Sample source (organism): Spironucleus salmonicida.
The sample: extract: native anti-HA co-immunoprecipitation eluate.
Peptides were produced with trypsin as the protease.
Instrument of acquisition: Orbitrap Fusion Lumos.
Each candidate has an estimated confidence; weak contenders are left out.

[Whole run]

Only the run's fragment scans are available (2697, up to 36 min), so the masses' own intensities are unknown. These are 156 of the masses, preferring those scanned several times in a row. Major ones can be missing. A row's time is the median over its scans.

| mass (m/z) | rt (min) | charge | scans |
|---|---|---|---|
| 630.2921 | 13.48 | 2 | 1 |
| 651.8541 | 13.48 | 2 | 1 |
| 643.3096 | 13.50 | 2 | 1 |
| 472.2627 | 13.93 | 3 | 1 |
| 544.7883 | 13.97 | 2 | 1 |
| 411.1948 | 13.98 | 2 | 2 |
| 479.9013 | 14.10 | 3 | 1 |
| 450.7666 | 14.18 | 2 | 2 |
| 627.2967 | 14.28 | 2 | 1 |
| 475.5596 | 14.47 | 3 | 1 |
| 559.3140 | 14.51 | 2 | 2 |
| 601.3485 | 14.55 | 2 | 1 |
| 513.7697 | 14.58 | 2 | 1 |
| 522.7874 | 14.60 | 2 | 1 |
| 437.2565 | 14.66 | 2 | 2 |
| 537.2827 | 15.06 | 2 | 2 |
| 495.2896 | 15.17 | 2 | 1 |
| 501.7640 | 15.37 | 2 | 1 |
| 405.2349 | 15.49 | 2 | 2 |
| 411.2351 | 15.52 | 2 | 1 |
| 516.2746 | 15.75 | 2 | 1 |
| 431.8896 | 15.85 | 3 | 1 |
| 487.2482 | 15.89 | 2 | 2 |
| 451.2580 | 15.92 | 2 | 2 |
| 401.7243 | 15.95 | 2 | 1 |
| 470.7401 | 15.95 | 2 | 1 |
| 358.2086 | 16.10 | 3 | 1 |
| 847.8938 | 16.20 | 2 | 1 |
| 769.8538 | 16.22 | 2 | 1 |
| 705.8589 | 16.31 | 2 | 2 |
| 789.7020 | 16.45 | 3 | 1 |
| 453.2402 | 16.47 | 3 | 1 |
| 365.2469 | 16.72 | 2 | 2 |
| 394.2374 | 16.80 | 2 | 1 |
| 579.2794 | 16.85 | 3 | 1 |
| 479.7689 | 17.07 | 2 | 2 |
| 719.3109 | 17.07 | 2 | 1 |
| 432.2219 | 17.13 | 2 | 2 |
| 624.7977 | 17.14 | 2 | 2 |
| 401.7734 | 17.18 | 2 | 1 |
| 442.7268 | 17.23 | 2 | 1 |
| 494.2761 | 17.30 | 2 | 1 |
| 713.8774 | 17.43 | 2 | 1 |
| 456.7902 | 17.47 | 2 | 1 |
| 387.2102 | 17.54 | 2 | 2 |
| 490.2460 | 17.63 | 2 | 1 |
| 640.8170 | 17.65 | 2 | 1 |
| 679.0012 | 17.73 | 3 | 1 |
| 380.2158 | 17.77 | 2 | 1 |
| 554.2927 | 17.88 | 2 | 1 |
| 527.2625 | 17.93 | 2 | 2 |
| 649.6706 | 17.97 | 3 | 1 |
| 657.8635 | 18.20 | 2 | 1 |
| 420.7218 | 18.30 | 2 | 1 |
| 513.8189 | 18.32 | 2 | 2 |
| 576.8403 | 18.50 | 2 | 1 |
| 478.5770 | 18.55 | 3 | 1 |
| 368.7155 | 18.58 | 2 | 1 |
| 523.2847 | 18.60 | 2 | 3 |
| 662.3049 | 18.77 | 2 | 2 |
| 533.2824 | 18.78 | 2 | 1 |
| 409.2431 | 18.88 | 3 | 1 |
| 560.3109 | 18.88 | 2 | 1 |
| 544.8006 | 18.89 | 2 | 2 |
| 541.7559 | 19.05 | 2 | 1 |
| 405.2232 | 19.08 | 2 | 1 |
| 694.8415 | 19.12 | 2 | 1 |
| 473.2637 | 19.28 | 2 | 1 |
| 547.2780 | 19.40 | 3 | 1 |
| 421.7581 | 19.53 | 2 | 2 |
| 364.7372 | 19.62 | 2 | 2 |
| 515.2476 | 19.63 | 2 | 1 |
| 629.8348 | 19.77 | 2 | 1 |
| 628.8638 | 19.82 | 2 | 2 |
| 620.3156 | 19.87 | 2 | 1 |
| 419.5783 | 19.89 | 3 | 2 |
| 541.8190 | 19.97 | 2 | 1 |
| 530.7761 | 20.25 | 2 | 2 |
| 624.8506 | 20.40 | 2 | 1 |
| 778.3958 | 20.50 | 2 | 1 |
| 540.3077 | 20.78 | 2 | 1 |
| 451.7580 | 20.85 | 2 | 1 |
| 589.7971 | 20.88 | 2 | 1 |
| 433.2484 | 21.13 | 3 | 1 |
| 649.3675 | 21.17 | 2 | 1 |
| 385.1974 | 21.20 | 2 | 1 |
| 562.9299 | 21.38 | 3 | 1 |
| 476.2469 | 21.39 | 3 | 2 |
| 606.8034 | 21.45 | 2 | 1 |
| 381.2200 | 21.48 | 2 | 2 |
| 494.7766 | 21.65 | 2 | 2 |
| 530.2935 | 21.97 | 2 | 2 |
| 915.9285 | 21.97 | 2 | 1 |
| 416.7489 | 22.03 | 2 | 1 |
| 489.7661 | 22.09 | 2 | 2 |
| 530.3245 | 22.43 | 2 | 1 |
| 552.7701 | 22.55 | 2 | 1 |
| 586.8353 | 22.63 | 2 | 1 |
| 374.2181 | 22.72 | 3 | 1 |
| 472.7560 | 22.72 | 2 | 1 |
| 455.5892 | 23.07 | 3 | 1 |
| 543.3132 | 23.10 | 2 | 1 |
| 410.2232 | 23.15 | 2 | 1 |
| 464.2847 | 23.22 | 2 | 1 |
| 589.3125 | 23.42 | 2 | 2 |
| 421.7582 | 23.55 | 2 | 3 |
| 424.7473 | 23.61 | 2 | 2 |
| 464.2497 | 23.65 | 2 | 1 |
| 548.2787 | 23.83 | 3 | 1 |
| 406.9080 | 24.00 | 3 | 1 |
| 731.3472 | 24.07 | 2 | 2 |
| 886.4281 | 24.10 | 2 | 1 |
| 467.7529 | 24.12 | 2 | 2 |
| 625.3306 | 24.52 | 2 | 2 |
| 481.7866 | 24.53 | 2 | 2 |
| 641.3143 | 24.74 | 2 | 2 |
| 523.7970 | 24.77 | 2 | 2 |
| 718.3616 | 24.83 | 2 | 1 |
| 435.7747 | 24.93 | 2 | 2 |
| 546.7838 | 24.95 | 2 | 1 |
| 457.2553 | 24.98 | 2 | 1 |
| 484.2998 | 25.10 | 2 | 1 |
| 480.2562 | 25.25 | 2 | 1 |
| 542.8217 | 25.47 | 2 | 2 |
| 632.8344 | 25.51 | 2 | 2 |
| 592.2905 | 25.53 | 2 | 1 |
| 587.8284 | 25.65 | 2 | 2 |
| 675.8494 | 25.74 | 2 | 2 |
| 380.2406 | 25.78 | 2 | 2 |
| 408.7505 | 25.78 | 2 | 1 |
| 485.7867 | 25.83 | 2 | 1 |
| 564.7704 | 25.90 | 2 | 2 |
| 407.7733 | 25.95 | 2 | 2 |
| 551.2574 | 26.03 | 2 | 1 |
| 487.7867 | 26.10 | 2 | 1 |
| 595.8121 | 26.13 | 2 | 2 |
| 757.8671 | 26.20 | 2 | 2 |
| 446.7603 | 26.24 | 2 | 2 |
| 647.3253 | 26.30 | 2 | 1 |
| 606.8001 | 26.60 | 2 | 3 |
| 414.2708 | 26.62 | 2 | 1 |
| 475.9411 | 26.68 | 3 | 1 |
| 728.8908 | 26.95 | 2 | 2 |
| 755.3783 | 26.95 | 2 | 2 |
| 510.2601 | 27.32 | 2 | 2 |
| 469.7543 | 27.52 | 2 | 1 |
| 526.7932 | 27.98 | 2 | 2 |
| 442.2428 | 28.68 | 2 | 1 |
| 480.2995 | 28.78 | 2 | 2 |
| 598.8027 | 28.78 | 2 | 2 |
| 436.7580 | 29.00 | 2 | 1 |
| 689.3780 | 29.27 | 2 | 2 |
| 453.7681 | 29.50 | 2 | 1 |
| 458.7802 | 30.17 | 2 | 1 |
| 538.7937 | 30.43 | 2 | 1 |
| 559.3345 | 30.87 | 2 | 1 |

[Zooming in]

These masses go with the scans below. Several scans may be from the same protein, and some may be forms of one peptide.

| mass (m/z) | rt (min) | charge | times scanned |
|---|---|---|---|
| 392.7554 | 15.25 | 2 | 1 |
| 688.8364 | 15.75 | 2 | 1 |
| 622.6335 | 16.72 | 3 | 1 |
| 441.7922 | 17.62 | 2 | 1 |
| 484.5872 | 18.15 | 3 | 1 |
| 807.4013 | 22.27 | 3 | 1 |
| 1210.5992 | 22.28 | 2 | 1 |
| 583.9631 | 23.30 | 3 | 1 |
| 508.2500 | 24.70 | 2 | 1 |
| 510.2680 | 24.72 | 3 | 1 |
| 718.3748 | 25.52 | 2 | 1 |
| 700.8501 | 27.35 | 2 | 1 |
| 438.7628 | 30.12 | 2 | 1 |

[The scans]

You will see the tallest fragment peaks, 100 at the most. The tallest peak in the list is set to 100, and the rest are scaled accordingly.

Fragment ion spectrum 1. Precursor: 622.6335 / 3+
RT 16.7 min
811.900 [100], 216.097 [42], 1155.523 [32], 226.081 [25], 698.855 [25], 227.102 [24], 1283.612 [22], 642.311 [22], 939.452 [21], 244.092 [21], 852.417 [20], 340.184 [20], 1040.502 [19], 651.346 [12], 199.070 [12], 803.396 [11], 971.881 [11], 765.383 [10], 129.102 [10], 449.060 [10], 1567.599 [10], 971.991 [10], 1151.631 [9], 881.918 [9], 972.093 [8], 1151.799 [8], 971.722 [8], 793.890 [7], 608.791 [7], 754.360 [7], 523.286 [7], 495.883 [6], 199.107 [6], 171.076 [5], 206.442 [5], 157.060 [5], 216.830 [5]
What each peak is:
| m/z | ion |
|---|---|
| 523.286 | y4+ |
| 651.346 | y5+ +Q |
| 765.383 | y6+ +N |
| 852.417 | y7+ +S |
| 939.452 | y8+ +S |
| 1040.502 | y9+ +T |
| 1155.523 | y10+ +D |
| 1283.612 | y11+ +K |
| 642.311 | y11++ |
| 698.855 | y12++ +I |
| 811.900 | y14++ +PE |
| 244.092 | b2+ +NE |
| 129.102 | y1-H2O+ |
| 754.360 | y13-H2O++ |
| 803.396 | y14-NH3++ |
| 226.081 | b2-H2O+ |
| 216.097 | a2+ |
| 199.107 | internal EP-CO |
| 227.102 | internal EP |
| 340.184 | internal PEI |
Top candidate: NEPEIKDTSSNQNYVK (confidence 0.99)

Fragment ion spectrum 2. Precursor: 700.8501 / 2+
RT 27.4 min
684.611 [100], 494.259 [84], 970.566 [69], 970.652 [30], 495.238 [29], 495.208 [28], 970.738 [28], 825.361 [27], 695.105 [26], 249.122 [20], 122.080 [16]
What each peak is:
| m/z | ion |
|---|---|
| 494.259 | y4+ |
| 825.361 | y7+ +DTD |
Top candidate: TLTFIDTDPSYK (confidence 0.60)

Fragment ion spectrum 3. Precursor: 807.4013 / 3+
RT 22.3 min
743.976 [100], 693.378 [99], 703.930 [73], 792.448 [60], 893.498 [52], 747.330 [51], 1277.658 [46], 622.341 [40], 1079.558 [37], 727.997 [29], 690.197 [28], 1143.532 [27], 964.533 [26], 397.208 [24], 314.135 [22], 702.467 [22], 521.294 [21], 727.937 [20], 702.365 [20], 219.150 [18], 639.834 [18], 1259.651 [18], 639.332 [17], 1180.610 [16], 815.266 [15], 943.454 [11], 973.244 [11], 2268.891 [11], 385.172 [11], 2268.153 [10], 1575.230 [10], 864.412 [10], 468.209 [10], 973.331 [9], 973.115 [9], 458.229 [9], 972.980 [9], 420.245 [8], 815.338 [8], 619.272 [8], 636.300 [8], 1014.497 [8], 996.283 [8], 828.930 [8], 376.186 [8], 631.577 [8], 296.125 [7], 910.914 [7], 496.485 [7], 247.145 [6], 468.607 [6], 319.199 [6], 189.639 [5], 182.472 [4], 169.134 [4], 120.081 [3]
What each peak is:
| m/z | ion |
|---|---|
| 319.199 | y3+ +TAK |
| 420.245 | y4+ +T |
| 521.294 | y5+ +T |
| 622.341 | y6+ +T |
| 693.378 | y7+ +A |
| 792.448 | y8+ +V |
| 893.498 | y9+ +T |
| 964.533 | y10+ +A |
| 1079.558 | y11+ +D |
| 1180.610 | y12+ +T |
| 1277.658 | y13+ +P |
| 639.332 | y13++ |
| 247.145 | b2+ +FV |
| 376.186 | b3+ +E |
| 619.272 | b5+ +EN |
| 747.330 | b6+ +Q |
| 943.454 | b8+ +PV |
| 1014.497 | b9+ +A |
| 1143.532 | b10+ +E |
| 1259.651 | y13-H2O+ |
| 219.150 | a2+ |
| 296.125 | internal PTD-H2O |
| 314.135 | internal PTD |
| 385.172 | internal PTDA |
| 397.208 | internal PVAE |
| 120.081 | imm. F |
| 639.834 | y13++ iso1 |
Top candidate: FVEENQPVAEPTDATVATTTTAK (confidence 0.99)

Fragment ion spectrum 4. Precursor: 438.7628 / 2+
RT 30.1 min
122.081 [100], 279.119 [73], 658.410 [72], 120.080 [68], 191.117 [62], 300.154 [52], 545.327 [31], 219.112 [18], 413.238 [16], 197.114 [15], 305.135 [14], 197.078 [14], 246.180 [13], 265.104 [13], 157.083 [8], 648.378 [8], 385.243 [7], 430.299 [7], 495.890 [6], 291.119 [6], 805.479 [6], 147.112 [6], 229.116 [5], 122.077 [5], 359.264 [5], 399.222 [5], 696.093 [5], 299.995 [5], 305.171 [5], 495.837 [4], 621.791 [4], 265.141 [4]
What each peak is:
| m/z | ion |
|---|---|
| 147.112 | y1+ +K |
| 246.180 | y2+ +V |
| 359.264 | y3+ +L |
| 430.299 | y4+ +A |
| 545.327 | y5+ +D |
| 658.410 | y6+ +L |
| 805.479 | y7+ +F |
| 219.112 | b2+ +AF |
| 191.117 | a2+ |
| 229.116 | internal LD |
| 300.154 | internal LDA |
| 399.222 | internal DALV |
| 413.238 | internal LDAL |
| 120.080 | imm. F |
Top candidate: AFLDALVK (confidence 0.99)

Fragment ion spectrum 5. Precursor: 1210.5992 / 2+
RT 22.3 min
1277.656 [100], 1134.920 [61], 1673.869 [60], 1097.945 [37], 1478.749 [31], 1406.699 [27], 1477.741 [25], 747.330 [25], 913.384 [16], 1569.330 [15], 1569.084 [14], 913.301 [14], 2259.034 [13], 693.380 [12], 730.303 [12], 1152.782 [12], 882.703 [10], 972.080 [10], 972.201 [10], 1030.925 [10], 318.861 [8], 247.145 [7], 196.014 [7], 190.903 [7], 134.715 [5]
Same neutral mass as scan 3, in a different charge state and at about the same time. The peaks in common include scan 3's b2+, b6+, y7+ and y13+.
What each peak is:
| m/z | ion |
|---|---|
| 693.380 | y7+ |
| 1277.656 | y13+ |
| 1406.699 | y14+ +E |
| 1477.741 | y15+ +A |
| 1673.869 | y17+ +PV |
| 247.145 | b2+ +FV |
| 747.330 | b6+ |
| 730.303 | b6-NH3+ |
| 1478.749 | y15+ iso1 |
Top candidate: FVEENQPVAEPTDATVATTTTAK (confidence 0.90)

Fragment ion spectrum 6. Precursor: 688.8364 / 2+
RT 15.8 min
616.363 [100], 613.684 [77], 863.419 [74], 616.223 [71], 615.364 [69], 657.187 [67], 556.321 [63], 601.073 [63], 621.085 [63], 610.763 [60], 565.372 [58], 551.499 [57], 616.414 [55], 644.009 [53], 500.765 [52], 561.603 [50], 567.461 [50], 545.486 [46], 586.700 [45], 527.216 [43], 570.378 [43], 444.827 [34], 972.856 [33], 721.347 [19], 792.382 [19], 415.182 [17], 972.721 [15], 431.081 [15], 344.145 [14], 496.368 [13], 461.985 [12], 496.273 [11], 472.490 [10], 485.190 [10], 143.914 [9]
What each peak is:
| m/z | ion |
|---|---|
| 721.347 | y7+ |
| 792.382 | y8+ +A |
| 863.419 | y9+ +A |
| 344.145 | b3+ +LDD |
| 415.182 | b4+ +A |
Top candidate: LDDAVAAGTSQSNK (confidence 0.90)

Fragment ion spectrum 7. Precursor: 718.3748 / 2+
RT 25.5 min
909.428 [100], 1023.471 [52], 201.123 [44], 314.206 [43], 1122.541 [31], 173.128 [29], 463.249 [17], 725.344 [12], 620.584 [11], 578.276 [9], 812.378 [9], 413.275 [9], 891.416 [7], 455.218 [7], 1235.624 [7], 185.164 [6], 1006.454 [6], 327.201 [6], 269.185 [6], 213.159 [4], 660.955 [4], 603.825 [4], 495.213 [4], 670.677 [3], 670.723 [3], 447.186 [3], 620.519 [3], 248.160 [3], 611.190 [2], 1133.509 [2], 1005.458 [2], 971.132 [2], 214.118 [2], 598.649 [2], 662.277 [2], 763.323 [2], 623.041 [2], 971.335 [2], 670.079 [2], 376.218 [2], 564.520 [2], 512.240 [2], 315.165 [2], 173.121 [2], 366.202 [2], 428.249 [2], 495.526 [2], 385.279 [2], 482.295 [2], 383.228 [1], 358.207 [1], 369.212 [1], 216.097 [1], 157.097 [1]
What each peak is:
| m/z | ion |
|---|---|
| 248.160 | y2+ +TK |
| 376.218 | y3+ +Q |
| 463.249 | y4+ +S |
| 578.276 | y5+ +D |
| 725.344 | y6+ +F |
| 812.378 | y7+ +S |
| 909.428 | y8+ +P |
| 455.218 | y8++ |
| 1023.471 | y9+ +N |
| 512.240 | y9++ |
| 1122.541 | y10+ +V |
| 1235.624 | y11+ +I |
| 201.123 | b2+ +SL |
| 314.206 | b3+ +I |
| 413.275 | b4+ +V |
| 358.207 | y3-H2O+ |
| 891.416 | y8-H2O+ |
| 1005.458 | y9-H2O+ |
| 1006.454 | y9-NH3+ |
| 173.128 | a2+ |
| 385.279 | a4+ |
| 185.164 | internal IV-CO |
| 213.159 | internal IV |
| 214.118 | internal VN |
| 216.097 | internal SQ |
| 327.201 | internal IVN |
| 447.186 | internal PSFD |
| 662.277 | internal PSFDSQ |
Top candidate: SLIVNPSFDSQTK (confidence 0.99)

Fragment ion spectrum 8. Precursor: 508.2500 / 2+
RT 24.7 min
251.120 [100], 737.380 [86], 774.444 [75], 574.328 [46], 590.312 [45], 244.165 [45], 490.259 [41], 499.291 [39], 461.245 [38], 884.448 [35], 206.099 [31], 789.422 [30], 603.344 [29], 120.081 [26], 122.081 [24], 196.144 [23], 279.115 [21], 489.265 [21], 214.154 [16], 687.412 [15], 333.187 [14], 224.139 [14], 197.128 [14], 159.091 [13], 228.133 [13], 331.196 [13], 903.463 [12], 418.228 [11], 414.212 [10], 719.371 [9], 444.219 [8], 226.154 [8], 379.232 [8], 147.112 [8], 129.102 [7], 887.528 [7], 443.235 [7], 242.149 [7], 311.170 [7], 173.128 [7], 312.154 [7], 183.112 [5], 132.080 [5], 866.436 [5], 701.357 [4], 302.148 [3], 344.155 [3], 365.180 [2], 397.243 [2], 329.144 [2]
What each peak is:
| m/z | ion |
|---|---|
| 147.112 | y1+ +K |
| 244.165 | y2+ +P |
| 331.196 | y3+ +S |
| 418.228 | y4+ +S |
| 489.265 | y5+ +A |
| 590.312 | y6+ +T |
| 737.380 | y7+ +F |
| 884.448 | y8+ +F |
| 279.115 | b2+ +MF |
| 129.102 | y1-H2O+ |
| 226.154 | y2-H2O+ |
| 719.371 | y7-H2O+ |
| 866.436 | y8-H2O+ |
| 251.120 | a2+ |
| 120.081 | imm. F |
Top candidate: MFFTASSPK (confidence 0.99)
Apparently also in the isolation window: QLSLLQTGR [z=2] - b2+ 242.149, y3+ 333.187, y4+ 461.245, y5+ 574.328, y6+ 687.412, y7+ 774.444, y8+ 887.528

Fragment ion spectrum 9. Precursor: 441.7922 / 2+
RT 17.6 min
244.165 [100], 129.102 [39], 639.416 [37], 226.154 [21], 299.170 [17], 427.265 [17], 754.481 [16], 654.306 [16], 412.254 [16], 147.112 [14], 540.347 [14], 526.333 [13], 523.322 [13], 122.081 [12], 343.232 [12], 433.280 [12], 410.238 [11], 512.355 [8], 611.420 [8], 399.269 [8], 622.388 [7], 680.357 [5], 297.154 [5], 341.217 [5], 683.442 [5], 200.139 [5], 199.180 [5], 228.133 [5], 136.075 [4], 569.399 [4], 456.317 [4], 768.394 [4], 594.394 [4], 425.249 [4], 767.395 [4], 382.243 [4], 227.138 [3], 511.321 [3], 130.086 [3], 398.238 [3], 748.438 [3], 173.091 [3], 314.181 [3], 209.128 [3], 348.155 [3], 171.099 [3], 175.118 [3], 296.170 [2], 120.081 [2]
What each peak is:
| m/z | ion |
|---|---|
| 147.112 | y1+ +K |
| 244.165 | y2+ +P |
| 343.232 | y3+ +V |
| 456.317 | y4+ +I |
| 569.399 | y5+ +I |
| 683.442 | y6+ +N |
| 754.481 | y7+ +A |
| 200.139 | b2+ +KA |
| 314.181 | b3+ +N |
| 427.265 | b4+ +I |
| 540.347 | b5+ +I |
| 639.416 | b6+ +V |
| 129.102 | y1-H2O+ |
| 130.086 | y1-NH3+ |
| 226.154 | y2-H2O+ |
| 227.138 | y2-NH3+ |
| 296.170 | b3-H2O+ |
| 297.154 | b3-NH3+ |
| 410.238 | b4-NH3+ |
| 523.322 | b5-NH3+ |
| 622.388 | b6-NH3+ |
| 399.269 | a4+ |
| 512.355 | a5+ |
| 611.420 | a6+ |
| 433.280 | prec-NH3++ |
| 228.133 | internal NI |
| 299.170 | internal ANI |
| 341.217 | internal NII |
| 412.254 | internal ANII |
Top candidate: KANIIVPK (confidence 0.99)

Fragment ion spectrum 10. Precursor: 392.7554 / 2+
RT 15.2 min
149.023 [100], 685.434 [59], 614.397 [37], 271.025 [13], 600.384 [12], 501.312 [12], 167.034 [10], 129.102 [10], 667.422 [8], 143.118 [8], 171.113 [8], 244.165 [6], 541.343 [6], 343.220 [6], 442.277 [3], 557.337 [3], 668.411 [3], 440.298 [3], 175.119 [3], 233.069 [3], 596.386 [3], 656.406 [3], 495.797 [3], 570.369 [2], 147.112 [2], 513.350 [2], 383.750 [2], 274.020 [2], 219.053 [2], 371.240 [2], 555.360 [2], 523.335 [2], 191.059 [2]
What each peak is:
| m/z | ion |
|---|---|
| 147.112 | y1+ +K |
| 244.165 | y2+ +P |
| 501.312 | y4+ +RT |
| 614.397 | y5+ +L |
| 685.434 | y6+ +A |
| 343.220 | y6++ |
| 171.113 | b2+ +VA |
| 440.298 | b4+ +LR |
| 541.343 | b5+ +T |
| 129.102 | y1-H2O+ |
| 596.386 | y5-H2O+ |
| 667.422 | y6-H2O+ |
| 668.411 | y6-NH3+ |
| 523.335 | b5-H2O+ |
| 143.118 | a2+ |
| 513.350 | a5+ |
| 383.750 | prec-H2O++ |
| 371.240 | internal LRT |
| 442.277 | internal ALRT |
Top candidate: VALRTPK (confidence 0.99)

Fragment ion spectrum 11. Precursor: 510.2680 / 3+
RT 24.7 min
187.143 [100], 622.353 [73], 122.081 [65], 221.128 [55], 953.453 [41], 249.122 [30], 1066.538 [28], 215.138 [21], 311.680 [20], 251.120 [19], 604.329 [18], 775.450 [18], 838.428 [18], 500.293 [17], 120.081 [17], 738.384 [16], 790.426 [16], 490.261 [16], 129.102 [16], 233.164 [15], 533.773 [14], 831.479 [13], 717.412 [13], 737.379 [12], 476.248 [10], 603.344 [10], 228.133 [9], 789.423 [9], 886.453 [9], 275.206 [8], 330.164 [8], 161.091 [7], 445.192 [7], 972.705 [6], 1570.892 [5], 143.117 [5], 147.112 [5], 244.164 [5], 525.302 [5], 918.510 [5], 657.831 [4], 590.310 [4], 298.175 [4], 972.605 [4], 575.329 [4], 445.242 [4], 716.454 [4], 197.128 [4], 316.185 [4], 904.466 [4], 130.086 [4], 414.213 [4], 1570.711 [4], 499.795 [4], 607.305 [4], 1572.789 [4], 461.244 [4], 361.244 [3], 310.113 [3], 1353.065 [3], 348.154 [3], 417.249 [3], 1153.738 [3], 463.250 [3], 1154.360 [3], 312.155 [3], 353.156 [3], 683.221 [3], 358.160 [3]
What each peak is:
| m/z | ion |
|---|---|
| 147.112 | y1+ +K |
| 275.206 | y2+ +K |
| 525.302 | y4+ +SY |
| 622.353 | y5+ +P |
| 311.680 | y5++ |
| 737.379 | y6+ +D |
| 838.428 | y7+ +T |
| 953.453 | y8+ +D |
| 1066.538 | y9+ +I |
| 533.773 | y9++ |
| 607.305 | y10++ +F |
| 657.831 | y11++ +T |
| 215.138 | b2+ +TL |
| 316.185 | b3+ +T |
| 463.250 | b4+ +F |
| 129.102 | y1-H2O+ |
| 130.086 | y1-NH3+ |
| 197.128 | b2-H2O+ |
| 298.175 | b3-H2O+ |
| 445.242 | b4-H2O+ |
| 187.143 | a2+ |
| 221.128 | internal TF-CO |
| 249.122 | internal TF |
| 312.155 | internal IDT-H2O |
| 330.164 | internal IDT |
| 348.154 | internal PSY |
| 445.192 | internal IDTD |
| 476.248 | internal PSYK |
| 120.081 | imm. F |
Top candidate: TLTFIDTDPSYKK (confidence 0.99)

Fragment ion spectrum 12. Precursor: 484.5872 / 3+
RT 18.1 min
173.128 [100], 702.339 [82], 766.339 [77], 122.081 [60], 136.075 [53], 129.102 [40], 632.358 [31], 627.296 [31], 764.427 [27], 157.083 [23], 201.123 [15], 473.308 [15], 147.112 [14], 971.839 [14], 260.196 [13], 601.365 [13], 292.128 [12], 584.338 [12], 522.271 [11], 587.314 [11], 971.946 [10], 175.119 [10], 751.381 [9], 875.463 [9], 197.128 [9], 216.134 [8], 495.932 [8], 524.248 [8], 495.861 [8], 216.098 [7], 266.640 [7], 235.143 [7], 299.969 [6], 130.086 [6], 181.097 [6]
What each peak is:
| m/z | ion |
|---|---|
| 147.112 | y1+ +K |
| 260.196 | y2+ +L |
| 473.308 | y4+ +NV |
| 601.365 | y5+ +Q |
| 764.427 | y6+ +Y |
| 216.134 | b2+ +SK |
| 129.102 | y1-H2O+ |
| 130.086 | y1-NH3+ |
| 584.338 | y5-NH3+ |
| 875.463 | y7-NH3+ |
| 136.075 | imm. Y |
Top candidate: SKNTEQYQNVLK (confidence 0.99)

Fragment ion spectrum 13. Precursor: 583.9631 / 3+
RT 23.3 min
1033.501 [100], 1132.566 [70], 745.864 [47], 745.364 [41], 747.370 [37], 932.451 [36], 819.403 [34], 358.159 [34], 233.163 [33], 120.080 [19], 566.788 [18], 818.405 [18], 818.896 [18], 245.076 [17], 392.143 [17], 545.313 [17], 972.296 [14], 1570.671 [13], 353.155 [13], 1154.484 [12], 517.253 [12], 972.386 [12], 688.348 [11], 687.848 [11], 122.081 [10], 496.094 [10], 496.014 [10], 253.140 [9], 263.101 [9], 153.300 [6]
What each peak is:
| m/z | ion |
|---|---|
| 545.313 | y4+ |
| 747.370 | y6+ +SD |
| 818.405 | y7+ +A |
| 932.451 | y8+ +N |
| 1033.501 | y9+ +T |
| 517.253 | y9++ |
| 1132.566 | y10+ +V |
| 566.788 | y10++ |
| 687.848 | y12++ +EI |
| 745.364 | y13++ +D |
| 818.896 | y14++ +F |
| 233.163 | a2+ |
| 245.076 | internal DE |
| 263.101 | internal FD |
| 358.159 | internal DEI |
| 392.143 | internal FDE |
| 120.080 | imm. F |
| 688.348 | y12++ iso1 |
| 745.864 | y13++ iso1 |
| 819.403 | y14++ iso1 |
Top candidate: IFDEIVTNASDNKQR (confidence 0.99)

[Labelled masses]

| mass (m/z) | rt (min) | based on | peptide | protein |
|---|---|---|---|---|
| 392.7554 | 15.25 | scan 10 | VALRTPK | DNA topoisomerase 2 (V6LMQ8) |
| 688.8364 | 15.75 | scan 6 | LDDAVAAGTSQSNK | DNA topoisomerase 2 (V6LMQ8) |
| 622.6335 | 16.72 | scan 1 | NEPEIKDTSSNQNYVK | DNA topoisomerase 2 (V6LMQ8) |
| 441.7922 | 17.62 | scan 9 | KANIIVPK | DNA topoisomerase 2 (V6LMQ8) |
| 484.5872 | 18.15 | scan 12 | SKNTEQYQNVLK | DNA topoisomerase 2 (V6LMQ8) |
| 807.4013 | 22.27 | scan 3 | FVEENQPVAEPTDATVATTTTAK | DNA topoisomerase 2 (V6LMQ8) |
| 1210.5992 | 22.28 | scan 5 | FVEENQPVAEPTDATVATTTTAK | DNA topoisomerase 2 (V6LMQ8) |
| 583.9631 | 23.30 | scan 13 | IFDEIVTNASDNKQR | DNA topoisomerase 2 (V6LMQ8) |
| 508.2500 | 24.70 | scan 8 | MFFTASSPK | DNA topoisomerase 2 (V6LMQ8) |
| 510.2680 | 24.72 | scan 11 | TLTFIDTDPSYKK | DNA topoisomerase 2 (V6LMQ8) |
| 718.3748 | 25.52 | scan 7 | SLIVNPSFDSQTK | DNA topoisomerase 2 (V6LMQ8) |
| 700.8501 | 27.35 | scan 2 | TLTFIDTDPSYK (uncertain) | DNA topoisomerase 2 (V6LMQ8), if the peptide is right |
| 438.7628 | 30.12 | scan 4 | AFLDALVK | DNA topoisomerase 2 (V6LMQ8) |

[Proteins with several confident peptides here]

- Scans 1, 3, 4, 5, 6, 7, 8, 9, 10, 11, 12 and 13: 11 peptides of DNA topoisomerase 2 (SS50377_13891, V6LMQ8). These scans cover residues 56-70, 178-193, 250-281, 376-395, 401-413, 448-469, 1014-1025 and 1154-1161 of its 1375 residues. Scan 2 may belong here too.